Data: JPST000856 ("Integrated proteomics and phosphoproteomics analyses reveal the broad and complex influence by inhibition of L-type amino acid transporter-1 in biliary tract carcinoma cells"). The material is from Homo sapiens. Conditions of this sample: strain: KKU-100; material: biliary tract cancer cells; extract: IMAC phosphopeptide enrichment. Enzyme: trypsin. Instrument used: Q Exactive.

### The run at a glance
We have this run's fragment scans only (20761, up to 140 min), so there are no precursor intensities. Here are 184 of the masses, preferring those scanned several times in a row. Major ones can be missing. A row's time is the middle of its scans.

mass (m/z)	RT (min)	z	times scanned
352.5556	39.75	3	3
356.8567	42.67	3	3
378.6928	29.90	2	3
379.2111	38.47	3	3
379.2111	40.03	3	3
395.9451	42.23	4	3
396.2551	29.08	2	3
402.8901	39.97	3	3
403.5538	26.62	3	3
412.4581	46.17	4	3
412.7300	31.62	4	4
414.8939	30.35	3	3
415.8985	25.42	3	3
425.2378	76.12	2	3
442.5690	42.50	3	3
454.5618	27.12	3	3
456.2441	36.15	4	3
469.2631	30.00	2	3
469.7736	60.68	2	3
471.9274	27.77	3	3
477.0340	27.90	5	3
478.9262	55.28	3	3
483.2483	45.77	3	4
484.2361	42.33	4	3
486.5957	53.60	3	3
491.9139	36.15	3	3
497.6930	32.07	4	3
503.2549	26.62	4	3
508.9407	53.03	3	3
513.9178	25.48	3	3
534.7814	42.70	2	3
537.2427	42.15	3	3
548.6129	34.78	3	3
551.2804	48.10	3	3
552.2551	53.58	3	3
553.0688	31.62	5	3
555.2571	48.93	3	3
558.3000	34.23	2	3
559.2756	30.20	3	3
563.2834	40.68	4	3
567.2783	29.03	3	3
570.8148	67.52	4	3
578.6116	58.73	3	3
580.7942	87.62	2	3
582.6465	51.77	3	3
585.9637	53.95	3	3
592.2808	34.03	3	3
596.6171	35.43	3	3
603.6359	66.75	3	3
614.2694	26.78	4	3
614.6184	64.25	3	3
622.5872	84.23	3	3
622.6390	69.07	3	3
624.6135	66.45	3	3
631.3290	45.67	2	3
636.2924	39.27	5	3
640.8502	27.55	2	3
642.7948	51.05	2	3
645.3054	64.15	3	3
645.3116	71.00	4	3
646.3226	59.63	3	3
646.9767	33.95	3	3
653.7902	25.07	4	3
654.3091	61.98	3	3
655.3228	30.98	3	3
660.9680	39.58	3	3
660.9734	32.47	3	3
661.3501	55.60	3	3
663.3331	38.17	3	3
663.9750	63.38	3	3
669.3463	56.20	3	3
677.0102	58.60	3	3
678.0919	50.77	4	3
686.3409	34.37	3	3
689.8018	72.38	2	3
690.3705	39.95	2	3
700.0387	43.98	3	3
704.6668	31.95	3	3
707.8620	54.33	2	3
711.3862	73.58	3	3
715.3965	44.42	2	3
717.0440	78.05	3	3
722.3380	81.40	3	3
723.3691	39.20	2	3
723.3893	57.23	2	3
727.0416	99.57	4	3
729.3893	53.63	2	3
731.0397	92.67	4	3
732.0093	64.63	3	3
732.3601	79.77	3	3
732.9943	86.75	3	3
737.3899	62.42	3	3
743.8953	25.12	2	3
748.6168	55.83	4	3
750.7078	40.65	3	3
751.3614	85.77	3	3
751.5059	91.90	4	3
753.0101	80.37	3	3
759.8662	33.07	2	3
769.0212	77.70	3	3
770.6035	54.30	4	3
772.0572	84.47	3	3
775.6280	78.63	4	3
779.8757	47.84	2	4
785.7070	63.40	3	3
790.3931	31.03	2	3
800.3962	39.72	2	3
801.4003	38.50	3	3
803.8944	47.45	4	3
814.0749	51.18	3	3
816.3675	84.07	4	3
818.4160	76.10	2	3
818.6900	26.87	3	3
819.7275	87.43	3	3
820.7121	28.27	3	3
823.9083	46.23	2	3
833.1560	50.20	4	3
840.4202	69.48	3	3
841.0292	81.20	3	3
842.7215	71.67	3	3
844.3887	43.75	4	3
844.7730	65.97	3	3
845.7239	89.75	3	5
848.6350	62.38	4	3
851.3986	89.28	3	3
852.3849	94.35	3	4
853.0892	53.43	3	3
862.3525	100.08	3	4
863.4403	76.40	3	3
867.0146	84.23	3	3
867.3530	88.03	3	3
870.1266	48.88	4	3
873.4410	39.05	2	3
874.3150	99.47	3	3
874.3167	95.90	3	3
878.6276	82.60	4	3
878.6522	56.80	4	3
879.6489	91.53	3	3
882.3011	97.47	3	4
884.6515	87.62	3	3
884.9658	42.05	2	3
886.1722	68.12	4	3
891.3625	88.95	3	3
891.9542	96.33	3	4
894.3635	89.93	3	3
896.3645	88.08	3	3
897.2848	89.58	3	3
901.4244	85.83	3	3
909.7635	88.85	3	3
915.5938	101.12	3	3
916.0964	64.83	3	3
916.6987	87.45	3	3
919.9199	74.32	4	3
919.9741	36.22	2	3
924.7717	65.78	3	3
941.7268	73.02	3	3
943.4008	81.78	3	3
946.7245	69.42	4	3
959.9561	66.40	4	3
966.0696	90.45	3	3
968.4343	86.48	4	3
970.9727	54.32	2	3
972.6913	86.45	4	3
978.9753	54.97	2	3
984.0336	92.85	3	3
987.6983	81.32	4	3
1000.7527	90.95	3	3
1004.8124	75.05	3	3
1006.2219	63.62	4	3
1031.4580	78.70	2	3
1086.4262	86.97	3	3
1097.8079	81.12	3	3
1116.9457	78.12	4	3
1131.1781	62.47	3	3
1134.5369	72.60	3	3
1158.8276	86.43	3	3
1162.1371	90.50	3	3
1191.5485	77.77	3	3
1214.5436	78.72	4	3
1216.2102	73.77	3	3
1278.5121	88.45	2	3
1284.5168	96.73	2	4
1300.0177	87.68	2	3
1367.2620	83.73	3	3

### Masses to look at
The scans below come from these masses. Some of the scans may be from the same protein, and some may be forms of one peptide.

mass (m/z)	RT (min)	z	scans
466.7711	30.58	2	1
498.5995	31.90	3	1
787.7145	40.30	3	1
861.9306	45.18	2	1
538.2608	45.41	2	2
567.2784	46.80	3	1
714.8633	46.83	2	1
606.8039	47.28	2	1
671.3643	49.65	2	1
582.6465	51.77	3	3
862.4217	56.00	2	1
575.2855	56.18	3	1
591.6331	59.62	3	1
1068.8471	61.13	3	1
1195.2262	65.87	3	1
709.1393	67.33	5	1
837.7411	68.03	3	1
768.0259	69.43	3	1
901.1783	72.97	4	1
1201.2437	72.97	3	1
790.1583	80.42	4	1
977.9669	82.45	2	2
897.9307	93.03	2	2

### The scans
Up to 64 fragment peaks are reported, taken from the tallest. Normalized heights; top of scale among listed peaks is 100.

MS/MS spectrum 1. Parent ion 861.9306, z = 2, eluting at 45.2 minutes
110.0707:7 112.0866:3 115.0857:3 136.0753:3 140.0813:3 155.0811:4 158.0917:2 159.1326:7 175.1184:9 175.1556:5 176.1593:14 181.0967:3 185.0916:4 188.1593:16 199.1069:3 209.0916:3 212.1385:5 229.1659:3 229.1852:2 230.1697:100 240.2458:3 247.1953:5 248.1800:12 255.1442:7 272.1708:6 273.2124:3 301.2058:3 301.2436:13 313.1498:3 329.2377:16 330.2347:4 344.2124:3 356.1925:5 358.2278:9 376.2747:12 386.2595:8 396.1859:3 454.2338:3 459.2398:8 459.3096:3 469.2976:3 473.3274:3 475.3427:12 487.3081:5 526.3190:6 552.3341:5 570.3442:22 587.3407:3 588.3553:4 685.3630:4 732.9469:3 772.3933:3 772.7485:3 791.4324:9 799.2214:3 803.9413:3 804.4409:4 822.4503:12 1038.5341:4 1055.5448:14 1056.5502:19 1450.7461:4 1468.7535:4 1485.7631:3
Peak assignments: none made
First choice: unknown

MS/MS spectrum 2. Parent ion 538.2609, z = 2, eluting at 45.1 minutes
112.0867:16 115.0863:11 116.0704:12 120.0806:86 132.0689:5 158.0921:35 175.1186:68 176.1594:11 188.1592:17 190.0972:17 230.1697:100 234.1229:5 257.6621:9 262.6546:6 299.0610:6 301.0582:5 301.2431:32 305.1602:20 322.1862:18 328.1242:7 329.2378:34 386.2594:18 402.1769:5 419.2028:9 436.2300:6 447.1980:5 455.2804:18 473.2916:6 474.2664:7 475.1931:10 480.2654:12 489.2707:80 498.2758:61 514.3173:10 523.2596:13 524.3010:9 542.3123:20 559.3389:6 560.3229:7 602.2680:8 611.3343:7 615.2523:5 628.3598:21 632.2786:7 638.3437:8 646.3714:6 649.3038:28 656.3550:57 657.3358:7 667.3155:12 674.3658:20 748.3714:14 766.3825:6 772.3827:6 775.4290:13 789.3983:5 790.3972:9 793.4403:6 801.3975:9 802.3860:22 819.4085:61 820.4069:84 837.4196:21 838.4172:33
Peak assignments: y1 +R = 175.1186, y2 +F = 322.1862, y3 +N = 436.2300, y4 +S = 523.2596, b1 +(+229.16)-V = 329.2378, b2 +G = 386.2594, y1-NH3 = 158.0921, y2-NH3 = 305.1602, y3-NH3 = 419.2028, y6-H3PO4 = 649.3038, b3-H3PO4 = 455.2804, b4-H3PO4 = 542.3123, b5-H3PO4 = 656.3550, a1 = 301.2431, parent-H3PO4^2 = 489.2707, imm. R-NH3 = 112.0867, imm. F = 120.0806, tag ion = 230.1697
First choice: (+229.16)-VGS(+79.97)SNFR
Chance of being right: 0.80
Next best: (+229.16)-VGSS(+79.97)NFR, probability 0.15
Localization is not certain.
Protein: Keratin, type II cytoskeletal 8 (KRT8, P05787) (or a close relative)

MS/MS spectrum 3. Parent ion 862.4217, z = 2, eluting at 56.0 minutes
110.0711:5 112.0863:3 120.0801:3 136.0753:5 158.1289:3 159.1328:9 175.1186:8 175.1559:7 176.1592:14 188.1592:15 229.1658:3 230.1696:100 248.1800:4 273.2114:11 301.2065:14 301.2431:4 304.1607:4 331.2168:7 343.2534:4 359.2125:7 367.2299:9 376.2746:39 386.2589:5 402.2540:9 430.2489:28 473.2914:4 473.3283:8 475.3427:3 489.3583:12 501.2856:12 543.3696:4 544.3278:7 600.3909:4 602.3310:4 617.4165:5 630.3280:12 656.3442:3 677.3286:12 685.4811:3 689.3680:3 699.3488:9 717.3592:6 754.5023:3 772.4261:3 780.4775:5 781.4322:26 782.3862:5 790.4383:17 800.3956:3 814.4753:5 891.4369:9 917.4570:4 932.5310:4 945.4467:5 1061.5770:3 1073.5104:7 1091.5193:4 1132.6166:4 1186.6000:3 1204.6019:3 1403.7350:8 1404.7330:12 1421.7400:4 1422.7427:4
Peak assignments: y1 +K(+229.16) = 376.2746, y2 +I = 489.3583, y3 +Q = 617.4165, y4 +Y = 780.4775, b1 +(+229.16)-A = 301.2065, b2 +E = 430.2489, b3 +A = 501.2856, b4 +E = 630.3280, y3-NH3 = 600.3909, b5-H3PO4 = 699.3488, a1 = 273.2114, a2 = 402.2540, a3 = 473.2914, a4 = 602.3310, imm. Y = 136.0753, tag ion = 230.1696
First choice: (+229.16)-AEAES(+79.97)M(+15.99)YQIK(+229.16)
Chance of being right: 0.90
Next best: (+229.16)-AEAESM(+15.99)Y(+79.97)QIK(+229.16), probability 0.05
Localization is not certain.
Protein: Keratin, type II cytoskeletal 8 (KRT8, P05787) (or a close relative)

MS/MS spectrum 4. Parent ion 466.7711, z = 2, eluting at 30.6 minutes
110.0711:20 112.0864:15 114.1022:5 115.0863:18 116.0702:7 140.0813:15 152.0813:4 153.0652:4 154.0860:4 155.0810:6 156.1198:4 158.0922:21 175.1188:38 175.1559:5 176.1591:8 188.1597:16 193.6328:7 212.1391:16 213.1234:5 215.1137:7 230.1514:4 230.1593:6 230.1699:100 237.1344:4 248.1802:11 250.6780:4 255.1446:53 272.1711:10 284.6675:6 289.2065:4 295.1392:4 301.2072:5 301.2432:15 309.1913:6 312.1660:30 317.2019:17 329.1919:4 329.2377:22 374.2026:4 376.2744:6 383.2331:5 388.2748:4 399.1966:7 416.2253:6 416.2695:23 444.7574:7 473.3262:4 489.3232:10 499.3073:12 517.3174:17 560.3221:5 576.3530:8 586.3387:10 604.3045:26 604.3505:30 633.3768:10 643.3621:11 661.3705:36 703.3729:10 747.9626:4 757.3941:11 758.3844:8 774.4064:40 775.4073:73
Peak assignments: y1 +R = 175.1188, y2 +P = 272.1711, y3 +G = 329.1919, y4 +S = 416.2253, y6 +ST = 604.3045, b1 +(+229.16)-V = 329.2377, b2 +S = 416.2695, b3 +T = 517.3174, b4 +S = 604.3505, b5 +G = 661.3705, y1-NH3 = 158.0922, y2-NH3 = 255.1446, y3-NH3 = 312.1660, y4-NH3 = 399.1966, b3-H2O = 499.3073, b4-H2O = 586.3387, b5-H2O = 643.3621, a1 = 301.2432, a2 = 388.2748, a3 = 489.3232, a4 = 576.3530, a5 = 633.3768, GP internal = 155.0810, imm. R-NH3 = 112.0864, tag ion = 230.1699
First choice: (+229.16)-VSTSGPR
Chance of being right: 0.99
Protein: Keratin, type II cytoskeletal 8 (KRT8, P05787) (or a close relative)

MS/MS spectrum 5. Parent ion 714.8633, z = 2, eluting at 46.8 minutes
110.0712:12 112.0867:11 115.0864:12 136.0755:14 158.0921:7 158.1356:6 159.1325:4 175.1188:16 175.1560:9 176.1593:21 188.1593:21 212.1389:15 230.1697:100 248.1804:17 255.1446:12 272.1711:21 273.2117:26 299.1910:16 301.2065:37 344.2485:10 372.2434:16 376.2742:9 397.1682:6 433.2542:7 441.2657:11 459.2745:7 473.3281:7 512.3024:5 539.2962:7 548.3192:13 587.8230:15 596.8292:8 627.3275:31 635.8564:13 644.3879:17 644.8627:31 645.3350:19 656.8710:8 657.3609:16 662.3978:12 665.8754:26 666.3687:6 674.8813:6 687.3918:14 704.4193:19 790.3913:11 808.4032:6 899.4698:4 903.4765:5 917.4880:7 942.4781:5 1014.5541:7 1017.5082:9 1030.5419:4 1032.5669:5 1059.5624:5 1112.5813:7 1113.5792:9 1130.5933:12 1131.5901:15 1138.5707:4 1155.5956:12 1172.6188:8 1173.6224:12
Peak assignments: y1 +R = 175.1188, y2 +P = 272.1711, y5 +YLR = 704.4193, b1 +(+229.16)-A = 301.2065, b2 +A = 372.2434, y1-NH3 = 158.0921, y2-NH3 = 255.1446, y5-NH3 = 687.3918, y9-H3PO4 = 1030.5419, b3-H3PO4 = 441.2657, b4-H3PO4 = 512.3024, b5-H3PO4 = 627.3275, b6-H3PO4 = 790.3913, b7-H3PO4 = 903.4765, a1 = 273.2117, a2 = 344.2485, parent-H3PO4^2 = 665.8754, YLR internal = 433.2542, imm. R-NH3 = 112.0867, imm. Y = 136.0755, tag ion = 230.1697
First choice: (+229.16)-AAS(+79.97)ADYLRPR
Chance of being right: 0.99
Protein: Eukaryotic translation initiation factor 4E transporter (EIF4ENIF1, Q9NRA8)

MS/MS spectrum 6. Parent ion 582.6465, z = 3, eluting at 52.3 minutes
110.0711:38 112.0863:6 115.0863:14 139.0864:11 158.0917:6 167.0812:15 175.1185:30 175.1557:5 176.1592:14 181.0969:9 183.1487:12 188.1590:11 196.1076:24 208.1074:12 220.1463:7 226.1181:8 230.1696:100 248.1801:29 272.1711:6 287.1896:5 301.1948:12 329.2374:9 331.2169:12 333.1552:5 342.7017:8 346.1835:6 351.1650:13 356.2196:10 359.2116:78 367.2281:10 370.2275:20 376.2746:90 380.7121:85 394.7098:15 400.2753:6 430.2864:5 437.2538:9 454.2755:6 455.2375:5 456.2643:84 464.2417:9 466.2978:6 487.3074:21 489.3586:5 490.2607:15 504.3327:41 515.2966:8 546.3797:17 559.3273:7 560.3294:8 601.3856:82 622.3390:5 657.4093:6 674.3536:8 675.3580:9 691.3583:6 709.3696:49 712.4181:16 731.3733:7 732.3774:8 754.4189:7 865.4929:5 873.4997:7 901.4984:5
Peak assignments: y1 +K(+229.16) = 376.2746, y2 +Q = 504.3327, y3 +P = 601.3856, y3^2 = 301.1948, b1 +(+229.16)-E = 359.2116, b2 +P = 456.2643, y2-NH3 = 487.3074, y4-NH3 = 712.4181, b4-H2O = 622.3390, b5-H3PO4 = 709.3696, a1 = 331.2169, QP internal = 226.1181, tag ion = 230.1696
First choice: (+229.16)-EPPSS(+79.97)PLQPQK(+229.16)
Chance of being right: 0.75
Next best: (+229.16)-EPPS(+79.97)SPLQPQK(+229.16), probability 0.25
Localization is not certain.
Protein: La-related protein 4B (LARP4B, Q92615)

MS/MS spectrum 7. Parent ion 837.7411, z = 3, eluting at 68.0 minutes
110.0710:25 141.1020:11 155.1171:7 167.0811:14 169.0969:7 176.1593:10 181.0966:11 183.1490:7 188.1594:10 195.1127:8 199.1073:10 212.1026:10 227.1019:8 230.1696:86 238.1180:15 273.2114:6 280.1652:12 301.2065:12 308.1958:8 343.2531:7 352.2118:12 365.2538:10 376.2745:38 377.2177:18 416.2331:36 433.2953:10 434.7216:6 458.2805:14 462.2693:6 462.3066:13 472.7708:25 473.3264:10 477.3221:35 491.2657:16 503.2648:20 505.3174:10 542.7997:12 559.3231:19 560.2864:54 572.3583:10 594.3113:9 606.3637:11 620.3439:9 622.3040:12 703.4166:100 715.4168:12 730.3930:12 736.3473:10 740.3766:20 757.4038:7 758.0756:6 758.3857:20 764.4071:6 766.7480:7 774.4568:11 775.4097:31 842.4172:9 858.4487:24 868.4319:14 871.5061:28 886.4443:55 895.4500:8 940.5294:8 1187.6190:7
Peak assignments: y1 +K(+229.16) = 376.2745, y2 +T = 477.3221, y3 +E = 606.3637, y4 +P = 703.4166, y4^2 = 352.2118, y5 +A = 774.4568, y6 +P = 871.5061, b1 +(+229.16)-A = 301.2065, b2 +D = 416.2331, b3 +S = 503.2648, b4 +G = 560.2864, b6 +PT = 758.3857, b7 +Q = 886.4443, y7-H3PO4 = 940.5294, y12-H3PO4^2 = 764.4071, b6-H2O = 740.3766, b7-H2O = 868.4319, a1 = 273.2114, a6 = 730.3930, a7 = 858.4487, PA-CO internal = 141.1020, PA internal = 169.0969, PT-H2O internal = 181.0966, PP internal = 195.1127, PT internal = 199.1073, PE internal = 227.1019, PPL internal = 308.1958, tag ion = 230.1696
First choice: (+229.16)-ADSGPTQPPLS(+79.97)LS(+79.97)PAPETK(+229.16)
Chance of being right: 0.99
Protein: Protein transport protein Sec16A (SEC16A, O15027)

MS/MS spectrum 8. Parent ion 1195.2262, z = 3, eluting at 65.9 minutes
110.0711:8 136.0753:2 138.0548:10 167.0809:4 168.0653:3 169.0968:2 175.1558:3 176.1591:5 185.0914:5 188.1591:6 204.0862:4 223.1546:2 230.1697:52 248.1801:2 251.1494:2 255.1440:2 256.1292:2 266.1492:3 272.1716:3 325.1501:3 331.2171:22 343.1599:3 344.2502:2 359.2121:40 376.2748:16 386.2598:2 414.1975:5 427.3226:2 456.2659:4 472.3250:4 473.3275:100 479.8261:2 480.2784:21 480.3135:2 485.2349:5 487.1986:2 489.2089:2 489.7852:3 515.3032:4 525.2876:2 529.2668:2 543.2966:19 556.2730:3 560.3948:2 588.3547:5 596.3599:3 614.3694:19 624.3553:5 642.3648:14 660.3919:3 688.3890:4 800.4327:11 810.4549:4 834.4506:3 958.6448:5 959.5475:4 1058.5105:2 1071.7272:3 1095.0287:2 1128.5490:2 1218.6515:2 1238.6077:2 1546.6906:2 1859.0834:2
Peak assignments: y1 +K(+229.16) = 376.2748, y2 +P = 473.3275, y3 +D = 588.3547, y5 +PD = 800.4327, b1 +(+229.16)-E = 359.2121, b2 +P = 456.2659, b3 +S = 543.2966, b4 +V = 642.3648, b6 +PA = 810.4549, b9 +SC(+57.02)A = 1128.5490, b3-H2O = 525.2876, b4-H2O = 624.3553, a1 = 331.2171, a3 = 515.3032, a4 = 614.3694, PS-H2O internal = 167.0809, PA internal = 169.0968, PS internal = 185.0914, HL-CO internal = 223.1546, HL internal = 251.1494, PAS internal = 256.1292, PASC(+57.02)A internal = 487.1986, imm. H = 110.0711, imm. Y = 136.0753, tag ion = 230.1697
First choice: (+229.16)-EPSVPASC(+57.02)AVSATYERS(+79.97)PS(+79.97)PAHLPDDPK(+229.16)
Chance of being right: 0.30
Next best: (+229.16)-EPSVPASC(+57.02)AVS(+79.97)ATYERS(+79.97)PSPAHLPDDPK(+229.16), probability 0.15; (+229.16)-EPSVPASC(+57.02)AVS(+79.97)ATYERSPS(+79.97)PAHLPDDPK(+229.16), probability 0.10; (+229.16)-EPSVPASC(+57.02)AVSATY(+79.97)ERS(+79.97)PSPAHLPDDPK(+229.16), probability 0.05
Localization is not certain.
Protein: La-related protein 4B (LARP4B, Q92615), if the peptide is right

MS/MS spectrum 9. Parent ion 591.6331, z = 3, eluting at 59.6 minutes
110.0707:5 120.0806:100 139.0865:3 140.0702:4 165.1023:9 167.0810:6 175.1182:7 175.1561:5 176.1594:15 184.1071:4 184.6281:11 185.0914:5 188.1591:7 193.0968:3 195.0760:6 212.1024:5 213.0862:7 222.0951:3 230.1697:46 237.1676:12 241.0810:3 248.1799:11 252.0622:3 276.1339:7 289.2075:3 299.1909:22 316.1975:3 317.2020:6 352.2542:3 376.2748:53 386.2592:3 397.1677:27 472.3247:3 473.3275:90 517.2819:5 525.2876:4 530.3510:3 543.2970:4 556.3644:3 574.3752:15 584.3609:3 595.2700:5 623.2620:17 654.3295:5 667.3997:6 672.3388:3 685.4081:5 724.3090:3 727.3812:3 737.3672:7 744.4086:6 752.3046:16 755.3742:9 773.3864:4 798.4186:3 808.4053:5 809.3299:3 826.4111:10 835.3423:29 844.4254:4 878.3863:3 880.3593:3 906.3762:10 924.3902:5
Peak assignments: y1 +K(+229.16) = 376.2748, y2 +P = 473.3275, y2^2 = 237.1676, y3 +T = 574.3752, b1 +(+229.16)-S(+79.97) = 397.1677, b3 +PE = 623.2620, b4 +E = 752.3046, b6 +TA = 924.3902, y3-H2O = 556.3644, y4-NH3 = 685.4081, b3-H3PO4 = 525.2876, b4-H3PO4 = 654.3295, b5-H3PO4 = 755.3742, b5-H2O = 835.3423, b6-H3PO4 = 826.4111, b6-H2O = 906.3762, a3 = 595.2700, a4 = 724.3090, FQ internal = 276.1339, imm. F = 120.0806, tag ion = 230.1697
First choice: (+229.16)-S(+79.97)PEETAFQTPK(+229.16)
Chance of being right: 0.99
Protein: Nucleoporin NDC1 (NDC1, Q9BTX1)

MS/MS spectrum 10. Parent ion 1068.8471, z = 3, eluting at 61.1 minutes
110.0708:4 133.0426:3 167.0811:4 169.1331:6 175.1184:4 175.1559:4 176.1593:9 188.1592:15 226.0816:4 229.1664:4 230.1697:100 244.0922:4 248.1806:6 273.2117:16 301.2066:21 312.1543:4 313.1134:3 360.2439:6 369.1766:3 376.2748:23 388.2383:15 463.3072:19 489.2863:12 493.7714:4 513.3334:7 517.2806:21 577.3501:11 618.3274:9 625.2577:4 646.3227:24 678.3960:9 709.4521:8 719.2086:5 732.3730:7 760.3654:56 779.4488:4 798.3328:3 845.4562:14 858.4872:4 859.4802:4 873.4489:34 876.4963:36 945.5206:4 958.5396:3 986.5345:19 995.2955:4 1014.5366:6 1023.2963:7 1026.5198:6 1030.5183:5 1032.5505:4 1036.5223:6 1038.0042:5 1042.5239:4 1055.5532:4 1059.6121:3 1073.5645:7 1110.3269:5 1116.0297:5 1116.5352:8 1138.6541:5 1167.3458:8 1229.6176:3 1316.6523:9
Peak assignments: y1 +K(+229.16) = 376.2748, y2 +S = 463.3072, y3 +N = 577.3501, y4 +T = 678.3960, y5 +T = 779.4488, y6 +P = 876.4963, b1 +(+229.16)-A = 301.2066, b2 +S = 388.2383, b3 +E = 517.2806, b4 +E = 646.3227, b5 +N = 760.3654, b6 +L = 873.4489, b7 +L = 986.5345, b8 +S = 1073.5645, b18^2 = 1038.0042, y6-H2O = 858.4872, y7-H3PO4 = 945.5206, y8-H3PO4 = 1032.5505, b8-H2O = 1055.5532, b10-H2O = 1229.6176, b11-H2O = 1316.6523, b20-H3PO4^2 = 1116.0297, a1 = 273.2117, a2 = 360.2439, a3 = 489.2863, a4 = 618.3274, a5 = 732.3730, a6 = 845.4562, a7 = 958.5396, EN-H2O internal = 226.0816, EN internal = 244.0922, tag ion = 230.1697, b20-H3PO4^2 13C = 1116.5352
First choice: (+229.16)-ASEENLLSSSSVPSADRDSS(+79.97)PTTNSK(+229.16)
Chance of being right: 0.90
Protein: Eukaryotic translation initiation factor 4E transporter (EIF4ENIF1, Q9NRA8)

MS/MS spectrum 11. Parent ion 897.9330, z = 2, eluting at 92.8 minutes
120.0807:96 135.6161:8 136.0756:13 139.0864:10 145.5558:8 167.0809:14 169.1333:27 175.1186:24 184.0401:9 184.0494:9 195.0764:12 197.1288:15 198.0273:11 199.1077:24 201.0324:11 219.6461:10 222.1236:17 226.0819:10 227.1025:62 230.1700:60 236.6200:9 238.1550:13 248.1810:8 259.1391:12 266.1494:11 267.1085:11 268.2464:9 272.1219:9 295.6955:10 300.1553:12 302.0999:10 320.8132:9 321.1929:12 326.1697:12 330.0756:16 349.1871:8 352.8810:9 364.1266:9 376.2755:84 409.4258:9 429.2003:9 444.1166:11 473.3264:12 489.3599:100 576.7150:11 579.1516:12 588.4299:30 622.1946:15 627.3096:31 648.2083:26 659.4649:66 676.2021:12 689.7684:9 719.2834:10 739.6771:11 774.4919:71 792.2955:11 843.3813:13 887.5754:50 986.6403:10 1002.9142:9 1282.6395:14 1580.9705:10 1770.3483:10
Peak assignments: none made
First choice: no confident match

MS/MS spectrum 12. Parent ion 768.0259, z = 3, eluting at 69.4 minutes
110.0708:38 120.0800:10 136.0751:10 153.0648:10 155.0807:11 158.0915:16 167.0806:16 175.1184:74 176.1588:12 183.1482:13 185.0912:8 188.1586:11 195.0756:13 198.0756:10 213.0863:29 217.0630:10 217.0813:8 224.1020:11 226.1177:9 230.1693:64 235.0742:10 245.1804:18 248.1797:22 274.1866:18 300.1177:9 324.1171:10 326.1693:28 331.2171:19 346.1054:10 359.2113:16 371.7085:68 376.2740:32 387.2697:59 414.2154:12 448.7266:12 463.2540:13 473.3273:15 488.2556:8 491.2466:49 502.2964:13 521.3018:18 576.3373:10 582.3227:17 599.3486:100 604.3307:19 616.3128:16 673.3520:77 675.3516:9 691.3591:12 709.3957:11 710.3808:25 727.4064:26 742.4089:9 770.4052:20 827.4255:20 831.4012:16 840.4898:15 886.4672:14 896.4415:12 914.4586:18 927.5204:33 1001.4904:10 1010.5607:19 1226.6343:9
Peak assignments: y1 +R = 175.1184, y2 +V = 274.1866, y3 +L = 387.2697, y4 +D = 502.2964, y5 +P = 599.3486, y6 +Q = 727.4064, y7 +L = 840.4898, y8 +S = 927.5204, b1 +(+229.16)-T = 331.2171, b2 +C(+57.02) = 491.2466, b3 +L = 604.3307, y1-NH3 = 158.0915, y5-NH3 = 582.3227, y6-H2O = 709.3957, y6-NH3 = 710.3808, y9-CH4SO = 1010.5607, y11-CH4SO = 1226.6343, b4-H3PO4 = 673.3520, b5-H3PO4 = 770.4052, b6-H3PO4 = 827.4255, b7-H3PO4 = 914.4586, b8-H3PO4 = 1001.4904, a2 = 463.2540, a3 = 576.3373, PG internal = 155.0807, PD-CO internal = 185.0912, PD internal = 213.0863, M(+15.99)S-H2O internal = 217.0630, SE internal = 217.0813, QP internal = 226.1177, M(+15.99)S internal = 235.0742, PDL internal = 326.1693, tag ion = 230.1693
First choice: (+229.16)-TC(+57.02)LS(+79.97)PGSSEM(+15.99)SLQPDLVR
Chance of being right: 0.95
Protein: Ankyrin repeat domain-containing protein 12 (ANKRD12, Q6UB98)

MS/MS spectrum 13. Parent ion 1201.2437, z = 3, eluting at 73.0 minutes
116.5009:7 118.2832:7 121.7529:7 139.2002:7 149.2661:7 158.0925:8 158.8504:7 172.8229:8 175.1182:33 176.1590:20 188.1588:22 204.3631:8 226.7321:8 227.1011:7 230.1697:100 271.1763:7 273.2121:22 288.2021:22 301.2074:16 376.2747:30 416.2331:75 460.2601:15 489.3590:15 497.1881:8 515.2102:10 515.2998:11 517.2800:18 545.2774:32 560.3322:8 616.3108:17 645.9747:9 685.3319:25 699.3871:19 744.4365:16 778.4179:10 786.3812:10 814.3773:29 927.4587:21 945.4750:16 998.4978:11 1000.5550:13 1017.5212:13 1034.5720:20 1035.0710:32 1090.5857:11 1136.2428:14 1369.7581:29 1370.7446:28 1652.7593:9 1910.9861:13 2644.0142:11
Peak assignments: y1 +R = 175.1182, y2 +L = 288.2021, y6 = 744.4365, y8 +QQ = 1000.5550, y12 = 1369.7581, y16^2 = 1034.5720, b1 +(+229.16)-A = 301.2074, b2 +D = 416.2331, b3 +E = 545.2774, b4 +A = 616.3108, y1-NH3 = 158.0925, y2-NH3 = 271.1763, b5-H3PO4 = 685.3319, b6-H3PO4 = 814.3773, b7-H3PO4 = 927.4587, b8-H3PO4 = 998.4978, a1 = 273.2121, a3 = 517.2800, PK(+229.16)ED internal = 699.3871, tag ion = 230.1697, y16^2 13C = 1035.0710
First choice: (+229.16)-ADEAS(+79.97)ELAC(+57.02)PT(+79.97)PK(+229.16)EDGLAQQQTQLNLR
Chance of being right: 0.99
Protein: Fatty acid synthase (FASN, P49327)

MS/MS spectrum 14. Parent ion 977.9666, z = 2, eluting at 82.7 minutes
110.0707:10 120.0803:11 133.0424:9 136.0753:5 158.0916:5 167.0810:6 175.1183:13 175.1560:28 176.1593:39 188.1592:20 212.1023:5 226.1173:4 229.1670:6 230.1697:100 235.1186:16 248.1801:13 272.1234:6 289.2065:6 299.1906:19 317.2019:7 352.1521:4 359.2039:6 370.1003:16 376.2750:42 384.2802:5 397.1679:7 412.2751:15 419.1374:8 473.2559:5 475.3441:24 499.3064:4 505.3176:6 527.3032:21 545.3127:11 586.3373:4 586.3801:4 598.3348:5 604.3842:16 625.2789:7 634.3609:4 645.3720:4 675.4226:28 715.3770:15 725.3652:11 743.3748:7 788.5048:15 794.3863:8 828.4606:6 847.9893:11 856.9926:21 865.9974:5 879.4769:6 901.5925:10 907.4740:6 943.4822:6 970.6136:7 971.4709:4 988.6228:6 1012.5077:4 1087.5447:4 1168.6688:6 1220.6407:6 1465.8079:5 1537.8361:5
Peak assignments: y1 +K(+229.16) = 376.2750, y2 +V = 475.3441, y3 +E = 604.3842, y4 +A = 675.4226, y5 +I = 788.5048, y6 +I = 901.5925, b1 +(+229.16)-S(+79.97) = 397.1679, b3 +LD = 625.2789, y3-H2O = 586.3801, y7-H3PO4 = 970.6136, b2-H3PO4 = 412.2751, b3-H3PO4 = 527.3032, tag ion = 230.1697
First choice: (+229.16)-S(+79.97)LDM(+15.99)DS(+79.97)IIAEVK(+229.16)
Chance of being right: 0.99
Protein: Keratin, type II cytoskeletal 8 (KRT8, P05787) (or a close relative)

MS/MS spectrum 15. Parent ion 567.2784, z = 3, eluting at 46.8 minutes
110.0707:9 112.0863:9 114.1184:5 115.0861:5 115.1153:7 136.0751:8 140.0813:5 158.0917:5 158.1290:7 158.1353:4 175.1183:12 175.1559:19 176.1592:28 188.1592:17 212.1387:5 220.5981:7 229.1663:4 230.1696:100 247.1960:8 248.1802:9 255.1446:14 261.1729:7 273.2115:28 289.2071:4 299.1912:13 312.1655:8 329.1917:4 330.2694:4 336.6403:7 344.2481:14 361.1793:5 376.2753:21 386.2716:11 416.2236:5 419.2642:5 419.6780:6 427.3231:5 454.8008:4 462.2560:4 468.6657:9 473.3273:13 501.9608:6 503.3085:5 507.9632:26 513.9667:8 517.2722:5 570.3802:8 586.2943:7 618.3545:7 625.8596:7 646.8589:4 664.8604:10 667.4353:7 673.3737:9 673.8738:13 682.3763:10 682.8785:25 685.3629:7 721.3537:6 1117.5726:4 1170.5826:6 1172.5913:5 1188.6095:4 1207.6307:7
Compared with scan 4, this peptide measures about 767.29 Da heavier. Shared peaks include scan 4's y1, y3 and y4.
Peak assignments: y1 +R = 175.1183, y3 +GP = 329.1917, y4 +S = 416.2236, y5 +T = 517.2722, y1-NH3 = 158.0917, y2-NH3 = 255.1446, y3-NH3 = 312.1655, y6-H3PO4 = 586.2943, y7-H3PO4 = 685.3629, b2-H3PO4 = 462.2560, imm. R-NH3 = 112.0863, imm. Y = 136.0751, tag ion = 230.1696
First choice: (+229.16)-S(+79.97)YK(+229.16)VS(+79.97)TSGPR
Chance of being right: 0.75
Next best: (+229.16)-S(+79.97)YK(+229.16)VST(+79.97)SGPR, probability 0.10
Localization is not certain.
Protein: Keratin, type II cytoskeletal 8 (KRT8, P05787) (or a close relative)

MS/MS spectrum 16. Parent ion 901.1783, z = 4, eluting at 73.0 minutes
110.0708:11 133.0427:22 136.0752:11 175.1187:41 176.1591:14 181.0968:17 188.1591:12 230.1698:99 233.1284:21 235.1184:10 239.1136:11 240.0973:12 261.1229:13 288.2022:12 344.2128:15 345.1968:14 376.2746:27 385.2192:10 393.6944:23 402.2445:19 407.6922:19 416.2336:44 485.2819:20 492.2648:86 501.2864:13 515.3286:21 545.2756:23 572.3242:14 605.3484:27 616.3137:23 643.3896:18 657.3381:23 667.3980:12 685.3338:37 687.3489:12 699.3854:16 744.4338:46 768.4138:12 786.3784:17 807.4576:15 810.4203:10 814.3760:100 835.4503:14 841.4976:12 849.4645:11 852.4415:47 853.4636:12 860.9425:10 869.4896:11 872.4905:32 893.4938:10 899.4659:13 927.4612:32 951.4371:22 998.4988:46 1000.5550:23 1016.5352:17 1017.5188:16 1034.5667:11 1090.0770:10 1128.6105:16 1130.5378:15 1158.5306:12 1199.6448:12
Same neutral mass as scan 13, at another charge and at about the same time. Shared peaks include that scan's b2, b3, b4, y1, y2, y6, y8 and y16^2.
Peak assignments: y1 +R = 175.1187, y2 +L = 288.2022, y3 +N = 402.2445, y4 +L = 515.3286, y5 +Q = 643.3896, y6 +T = 744.4338, y7 +Q = 872.4905, y8 +Q = 1000.5550, y9 +Q = 1128.6105, y10 +A = 1199.6448, y16^2 = 1034.5667, b2 +(+229.16)-AD = 416.2336, b3 +E = 545.2756, b4 +A = 616.3137, y3-NH3 = 385.2192, y8-NH3^2 = 492.2648, b5-H3PO4 = 685.3338, b6-H3PO4 = 814.3760, b7-H3PO4 = 927.4612, b8-H3PO4 = 998.4988, b9-H3PO4 = 1158.5306, PK(+229.16)ED internal = 699.3854, PK(+229.16)EDGL internal = 869.4896, imm. C(cam) = 133.0427, tag ion = 230.1698
First choice: (+229.16)-ADEAS(+79.97)ELAC(+57.02)PT(+79.97)PK(+229.16)EDGLAQQQTQLNLR
Chance of being right: 0.99
Protein: Fatty acid synthase (FASN, P49327)

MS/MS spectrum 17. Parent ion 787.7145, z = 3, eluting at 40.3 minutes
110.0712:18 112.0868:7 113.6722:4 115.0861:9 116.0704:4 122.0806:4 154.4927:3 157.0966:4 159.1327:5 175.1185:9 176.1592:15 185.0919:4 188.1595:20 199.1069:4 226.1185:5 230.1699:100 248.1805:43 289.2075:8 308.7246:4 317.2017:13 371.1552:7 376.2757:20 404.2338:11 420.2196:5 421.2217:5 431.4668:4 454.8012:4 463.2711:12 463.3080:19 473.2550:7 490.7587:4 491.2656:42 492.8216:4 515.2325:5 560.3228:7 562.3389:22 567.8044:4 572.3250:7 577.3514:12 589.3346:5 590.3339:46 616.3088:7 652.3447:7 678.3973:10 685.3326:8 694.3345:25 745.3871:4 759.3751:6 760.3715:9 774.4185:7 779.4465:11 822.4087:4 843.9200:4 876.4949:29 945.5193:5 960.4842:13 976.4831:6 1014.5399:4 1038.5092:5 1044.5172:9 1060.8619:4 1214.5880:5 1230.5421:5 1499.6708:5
Against scan 10, this peptide measures about 843.40 Da lighter. Shared peaks include that scan's y1, y2, y3, y4, y5 and y6. Shifted by that mass, divided by the ion's charge: that scan's b18^2 to 616.3088 (b10^2 here).
Peak assignments: y1 +K(+229.16) = 376.2757, y2 +S = 463.3080, y3 +N = 577.3514, y4 +T = 678.3973, y5 +T = 779.4465, y6 +P = 876.4949, b1 +(+229.16)-S = 317.2017, b2 +S = 404.2338, b3 +S = 491.2656, b4 +V = 590.3339, b6 +PS = 774.4185, b8 +AD = 960.4842, b10^2 +RD = 616.3088, y3-NH3 = 560.3228, y7-H2O = 945.5193, y10-H3PO4^2 = 652.3447, b3-H2O = 473.2550, b4-H2O = 572.3250, b10-NH3 = 1214.5880, b12-H3PO4^2 = 694.3345, a1 = 289.2075, a3 = 463.2711, a4 = 562.3389, PS-CO internal = 157.0966, PS internal = 185.0919, PT internal = 199.1069, PSAD internal = 371.1552, imm. R-NH3 = 112.0868, tag ion = 230.1699
First choice: (+229.16)-SSSVPSADRDS(+79.97)SPTTNSK(+229.16)
Chance of being right: 0.60
Next best: (+229.16)-SSSVPSADRDSS(+79.97)PTTNSK(+229.16), probability 0.40
Localization is not certain.
Protein: Eukaryotic translation initiation factor 4E transporter (EIF4ENIF1, Q9NRA8)

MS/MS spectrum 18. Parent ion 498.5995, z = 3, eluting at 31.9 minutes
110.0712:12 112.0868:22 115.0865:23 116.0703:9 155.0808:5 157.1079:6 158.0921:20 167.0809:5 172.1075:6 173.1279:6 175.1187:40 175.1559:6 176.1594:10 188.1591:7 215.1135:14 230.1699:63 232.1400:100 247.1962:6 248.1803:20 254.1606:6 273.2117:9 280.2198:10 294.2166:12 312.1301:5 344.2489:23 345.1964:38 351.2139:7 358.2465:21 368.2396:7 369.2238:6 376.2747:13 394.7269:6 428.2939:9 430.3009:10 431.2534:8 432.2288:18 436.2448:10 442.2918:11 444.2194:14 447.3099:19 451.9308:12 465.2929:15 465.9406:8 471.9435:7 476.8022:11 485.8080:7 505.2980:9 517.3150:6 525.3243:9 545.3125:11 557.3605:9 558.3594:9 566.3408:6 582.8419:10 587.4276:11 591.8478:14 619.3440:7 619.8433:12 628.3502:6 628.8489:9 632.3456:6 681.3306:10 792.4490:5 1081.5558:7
Peak assignments: y1 +R = 175.1187, y2 +G = 232.1400, y4 +PD = 444.2194, b1 +(+229.16)-K(+229.16) = 587.4276, b1^2 = 294.2166, b2^2 +Q = 358.2465, b4^2 +PA = 442.2918, y1-H2O = 157.1079, y1-NH3 = 158.0921, y2-NH3 = 215.1135, y7-H3PO4 = 681.3306, b5-H3PO4^2 = 476.8022, b6-H3PO4^2 = 525.3243, b7-H3PO4^2 = 582.8419, parent-H3PO4^3 = 465.9406, imm. R-NH3 = 112.0868, tag ion = 230.1699
First choice: (+229.16)-K(+229.16)QPAS(+79.97)PDGR
Chance of being right: 0.99
Protein: Arginine-glutamic acid dipeptide repeats protein (RERE, Q9P2R6)

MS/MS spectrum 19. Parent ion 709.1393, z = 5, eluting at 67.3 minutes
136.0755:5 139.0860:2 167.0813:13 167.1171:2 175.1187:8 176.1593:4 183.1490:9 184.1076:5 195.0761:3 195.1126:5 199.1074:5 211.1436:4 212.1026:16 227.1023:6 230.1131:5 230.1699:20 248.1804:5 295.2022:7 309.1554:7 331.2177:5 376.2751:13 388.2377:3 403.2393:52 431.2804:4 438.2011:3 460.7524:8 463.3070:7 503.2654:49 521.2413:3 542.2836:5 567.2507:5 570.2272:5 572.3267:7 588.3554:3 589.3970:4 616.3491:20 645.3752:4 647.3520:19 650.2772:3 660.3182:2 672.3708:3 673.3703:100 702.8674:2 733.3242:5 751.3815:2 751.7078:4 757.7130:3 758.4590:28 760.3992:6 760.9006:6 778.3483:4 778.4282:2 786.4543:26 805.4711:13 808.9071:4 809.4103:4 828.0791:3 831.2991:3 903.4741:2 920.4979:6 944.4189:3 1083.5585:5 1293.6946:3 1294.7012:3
Peak assignments: y1 +R = 175.1187, y3 +GK(+229.16) = 589.3970, y3^2 = 295.2022, y5 +SE = 805.4711, y5^2 = 403.2393, y6 +N(+0.98) = 920.4979, y6^2 = 460.7524, b1 +(+229.16)-T = 331.2177, b2 +G = 388.2377, b3 +D = 503.2654, b4 +L = 616.3491, b5 +G = 673.3703, b6 +I = 786.4543, y6-NH3 = 903.4741, a4 = 588.3554, a5 = 645.3752, a6 = 758.4590, PP-CO internal = 167.1171, IP-CO internal = 183.1490, PN-CO internal = 184.1076, PP internal = 195.1126, PE-CO internal = 199.1074, IP internal = 211.1436, PN internal = 212.1026, PE internal = 227.1023, PPN internal = 309.1554, PPNPED internal = 650.2772, imm. Y = 136.0755, tag ion = 230.1699
First choice: (+229.16)-TGDLGIPPNPEDRS(+79.97)PSPEPIY(+79.97)N(+0.98)SEGK(+229.16)R
Chance of being right: 0.90
Protein: Isoform 5 of Splicing factor 1 (SF1, Q15637-5) (or a close relative)

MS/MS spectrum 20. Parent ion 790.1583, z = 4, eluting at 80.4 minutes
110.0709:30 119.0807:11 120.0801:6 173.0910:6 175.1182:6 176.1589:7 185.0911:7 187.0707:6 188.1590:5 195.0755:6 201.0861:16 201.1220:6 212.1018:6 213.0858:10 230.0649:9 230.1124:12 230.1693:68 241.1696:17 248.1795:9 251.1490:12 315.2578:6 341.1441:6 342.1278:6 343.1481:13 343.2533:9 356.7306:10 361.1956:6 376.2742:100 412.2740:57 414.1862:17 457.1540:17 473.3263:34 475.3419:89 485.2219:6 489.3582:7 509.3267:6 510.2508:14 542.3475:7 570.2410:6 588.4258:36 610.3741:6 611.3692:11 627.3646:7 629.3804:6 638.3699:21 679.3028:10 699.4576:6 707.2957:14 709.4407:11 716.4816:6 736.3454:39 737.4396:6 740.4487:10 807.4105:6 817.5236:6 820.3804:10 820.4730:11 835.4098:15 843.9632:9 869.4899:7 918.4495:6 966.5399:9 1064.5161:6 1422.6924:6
Peak assignments: y1 +K(+229.16) = 376.2742, y2 +V = 475.3419, y3 +L = 588.4258, y4 +Q = 716.4816, y5 +T = 817.5236, b1 +(+229.16)-L = 343.2533, b2 +S(+79.97) = 510.2508, b4 +PE = 736.3454, b5 +V = 835.4098, b7 +TQ = 1064.5161, y4-NH3 = 699.4576, b2-H3PO4 = 412.2740, b3-H3PO4 = 509.3267, b4-H3PO4 = 638.3699, b5-H3PO4 = 737.4396, b6-H2O = 918.4495, b7-H3PO4 = 966.5399, b11-H3PO4 = 1422.6924, a1 = 315.2578, AE-CO internal = 173.0910, PD-CO internal = 185.0911, AE internal = 201.0861, VT internal = 201.1220, TQ-H2O internal = 212.1018, PD internal = 213.0858, TQ internal = 230.1124, LH internal = 251.1490, QPD internal = 341.1441, PDE internal = 342.1278, PDED internal = 457.1540, PDEDL internal = 570.2410, PDEDLH internal = 707.2957, imm. H = 110.0709, tag ion = 230.1693
First choice: (+229.16)-LS(+79.97)PEVTQPDEDLHLQAEETQLVK(+229.16)
Chance of being right: 0.99
Protein: Zinc finger protein 624 (ZNF624, Q9P2J8)

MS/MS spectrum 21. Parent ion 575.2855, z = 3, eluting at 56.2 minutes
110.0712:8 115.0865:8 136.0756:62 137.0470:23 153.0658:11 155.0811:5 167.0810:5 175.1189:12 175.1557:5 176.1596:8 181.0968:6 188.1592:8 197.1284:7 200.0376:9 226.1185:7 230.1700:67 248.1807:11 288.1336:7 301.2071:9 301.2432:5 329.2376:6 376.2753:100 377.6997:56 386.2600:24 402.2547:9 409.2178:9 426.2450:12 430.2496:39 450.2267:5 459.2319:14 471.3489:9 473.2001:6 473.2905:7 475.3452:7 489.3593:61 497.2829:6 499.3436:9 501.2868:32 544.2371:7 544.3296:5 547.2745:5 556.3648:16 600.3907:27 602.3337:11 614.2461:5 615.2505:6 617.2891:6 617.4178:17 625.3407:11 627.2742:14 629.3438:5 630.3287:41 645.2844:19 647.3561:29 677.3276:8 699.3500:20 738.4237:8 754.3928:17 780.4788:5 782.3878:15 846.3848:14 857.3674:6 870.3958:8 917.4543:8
The same neutral mass as scan 3, at another charge and at about the same time. The peaks in common include scan 3's b1, b2, b3, b4, y1, y2, y3 and y4.
Peak assignments: y1 +K(+229.16) = 376.2753, y2 +I = 489.3593, y3 +Q = 617.4178, y4 +Y = 780.4788, b1 +(+229.16)-A = 301.2071, b2 +E = 430.2496, b3 +A = 501.2868, b4 +E = 630.3287, y2-H2O = 471.3489, y3-NH3 = 600.3907, b5-H3PO4 = 699.3500, b6-H3PO4 = 846.3848, a2 = 402.2547, a3 = 473.2905, a4 = 602.3337, imm. Y = 136.0756, tag ion = 230.1700
First choice: (+229.16)-AEAES(+79.97)M(+15.99)YQIK(+229.16)
Chance of being right: 0.98
Protein: Keratin, type II cytoskeletal 8 (KRT8, P05787) (or a close relative)

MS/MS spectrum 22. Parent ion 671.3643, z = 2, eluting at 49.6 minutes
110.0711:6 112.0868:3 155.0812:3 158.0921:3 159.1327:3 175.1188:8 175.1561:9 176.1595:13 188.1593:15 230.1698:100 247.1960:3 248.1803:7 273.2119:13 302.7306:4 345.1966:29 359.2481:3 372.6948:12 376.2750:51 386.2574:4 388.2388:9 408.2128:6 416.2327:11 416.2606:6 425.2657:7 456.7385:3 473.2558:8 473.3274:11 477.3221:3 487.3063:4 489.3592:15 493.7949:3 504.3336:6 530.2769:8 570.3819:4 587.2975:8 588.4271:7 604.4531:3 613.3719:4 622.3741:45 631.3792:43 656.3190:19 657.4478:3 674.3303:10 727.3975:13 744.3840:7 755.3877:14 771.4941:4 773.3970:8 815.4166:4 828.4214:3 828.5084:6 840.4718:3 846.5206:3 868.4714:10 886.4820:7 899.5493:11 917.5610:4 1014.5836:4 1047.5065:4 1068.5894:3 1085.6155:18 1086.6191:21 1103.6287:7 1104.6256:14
Peak assignments: y1 +K(+229.16) = 376.2750, y2 +L = 489.3592, y3 +V = 588.4271, b1 +(+229.16)-D = 345.1966, b2 +A = 416.2327, b3 +G = 473.2558, b4 +G = 530.2769, b5 +G = 587.2975, y1-NH3 = 359.2481, y4-H3PO4 = 657.4478, y6-H3PO4 = 771.4941, y7-H3PO4 = 828.5084, y8-H3PO4 = 899.5493, b6-H3PO4 = 656.3190, b7-H3PO4 = 755.3877, b8-H3PO4 = 868.4714, a2 = 388.2388, parent-H3PO4^2 = 622.3741, tag ion = 230.1698
First choice: (+229.16)-DAGGGS(+79.97)VLK(+229.16)
Chance of being right: 0.99
Protein: Histamine H1 receptor (HRH1, P35367)

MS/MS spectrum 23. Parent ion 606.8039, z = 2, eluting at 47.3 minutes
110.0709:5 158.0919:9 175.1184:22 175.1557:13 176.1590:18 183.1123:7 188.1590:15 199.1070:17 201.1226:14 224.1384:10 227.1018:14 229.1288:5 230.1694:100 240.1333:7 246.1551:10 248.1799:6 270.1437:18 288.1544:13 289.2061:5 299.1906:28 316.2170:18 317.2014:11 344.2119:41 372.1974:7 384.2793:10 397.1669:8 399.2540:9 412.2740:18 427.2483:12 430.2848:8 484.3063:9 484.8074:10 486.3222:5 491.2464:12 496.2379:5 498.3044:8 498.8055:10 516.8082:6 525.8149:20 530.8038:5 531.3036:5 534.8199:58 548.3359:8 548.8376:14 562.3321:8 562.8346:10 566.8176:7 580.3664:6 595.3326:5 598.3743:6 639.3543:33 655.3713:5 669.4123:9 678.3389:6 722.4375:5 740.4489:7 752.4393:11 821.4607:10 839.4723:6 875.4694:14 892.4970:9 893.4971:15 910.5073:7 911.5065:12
Peak assignments: y1 +R = 175.1184, y2 +A = 246.1551, b1 +(+229.16)-S(+79.97) = 397.1669, b4 +LPA = 678.3389, y1-NH3 = 158.0919, y2-NH3 = 229.1288, y7-CH4SO = 639.3543, y8-CH4SO = 752.4393, b2-H3PO4 = 412.2740, b4-H3PO4 = 580.3664, b6-H3PO4 = 722.4375, tag ion = 230.1694
First choice: (+229.16)-S(+79.97)LPAAAM(+15.99)AR
Chance of being right: 0.90
Protein: Isoform 5 of Splicing factor 1 (SF1, Q15637-5) (or a close relative)

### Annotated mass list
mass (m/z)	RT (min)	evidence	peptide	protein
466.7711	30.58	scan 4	(+229.16)-VSTSGPR	KRT8 (or a close relative)
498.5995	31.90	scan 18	(+229.16)-K(+229.16)QPAS(+79.97)PDGR	RERE
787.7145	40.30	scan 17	(+229.16)-SSSVPSADRDS(+79.97)SPTTNSK(+229.16) (site uncertain)	EIF4ENIF1
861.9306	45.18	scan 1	unassigned	-
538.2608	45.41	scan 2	(+229.16)-VGS(+79.97)SNFR (site uncertain)	KRT8 (or a close relative)
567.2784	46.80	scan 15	(+229.16)-S(+79.97)YK(+229.16)VS(+79.97)TSGPR (site uncertain)	KRT8 (or a close relative)
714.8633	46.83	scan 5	(+229.16)-AAS(+79.97)ADYLRPR	EIF4ENIF1
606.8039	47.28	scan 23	(+229.16)-S(+79.97)LPAAAM(+15.99)AR	SF1 (or a close relative)
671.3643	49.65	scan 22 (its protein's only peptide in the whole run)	(+229.16)-DAGGGS(+79.97)VLK(+229.16)	HRH1 (rests on one peptide)
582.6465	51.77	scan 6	(+229.16)-EPPSS(+79.97)PLQPQK(+229.16) (site uncertain)	LARP4B
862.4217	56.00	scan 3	(+229.16)-AEAES(+79.97)M(+15.99)YQIK(+229.16) (site uncertain)	KRT8 (or a close relative)
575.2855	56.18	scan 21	(+229.16)-AEAES(+79.97)M(+15.99)YQIK(+229.16)	KRT8 (or a close relative)
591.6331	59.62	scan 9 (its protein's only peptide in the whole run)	(+229.16)-S(+79.97)PEETAFQTPK(+229.16)	NDC1 (rests on one peptide)
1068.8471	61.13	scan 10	(+229.16)-ASEENLLSSSSVPSADRDSS(+79.97)PTTNSK(+229.16)	EIF4ENIF1
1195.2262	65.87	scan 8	(+229.16)-EPSVPASC(+57.02)AVSATYERS(+79.97)PS(+79.97)PAHLPDDPK(+229.16) (only a guess)	LARP4B, if the peptide is right
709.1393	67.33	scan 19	(+229.16)-TGDLGIPPNPEDRS(+79.97)PSPEPIY(+79.97)N(+0.98)SEGK(+229.16)R	SF1 (or a close relative)
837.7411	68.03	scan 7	(+229.16)-ADSGPTQPPLS(+79.97)LS(+79.97)PAPETK(+229.16)	SEC16A
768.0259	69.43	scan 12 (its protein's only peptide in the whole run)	(+229.16)-TC(+57.02)LS(+79.97)PGSSEM(+15.99)SLQPDLVR	ANKRD12 (rests on one peptide)
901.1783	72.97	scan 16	(+229.16)-ADEAS(+79.97)ELAC(+57.02)PT(+79.97)PK(+229.16)EDGLAQQQTQLNLR	FASN
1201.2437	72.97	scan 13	(+229.16)-ADEAS(+79.97)ELAC(+57.02)PT(+79.97)PK(+229.16)EDGLAQQQTQLNLR	FASN
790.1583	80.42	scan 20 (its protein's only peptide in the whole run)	(+229.16)-LS(+79.97)PEVTQPDEDLHLQAEETQLVK(+229.16)	ZNF624 (rests on one peptide)
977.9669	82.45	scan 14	(+229.16)-S(+79.97)LDM(+15.99)DS(+79.97)IIAEVK(+229.16)	KRT8 (or a close relative)
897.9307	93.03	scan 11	unassigned	-

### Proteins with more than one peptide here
- Scans 2, 3, 4, 14, 15 and 21: 5 peptides of Keratin, type II cytoskeletal 8 (KRT8, P05787). These scans cover residues 9-18, 41-47, 253-264 and 276-285 of its 483 residues.
- Scans 5, 10 and 17: 3 peptides of Eukaryotic translation initiation factor 4E transporter (EIF4ENIF1, Q9NRA8). These scans cover residues 575-584 and 733-758 of its 985 residues.
- Scans 19 and 23: 2 peptides of Isoform 5 of Splicing factor 1 (SF1, Q15637-5). These scans cover residues 192-218 and 654-662 of its 673 residues. Each could also come from a close relative.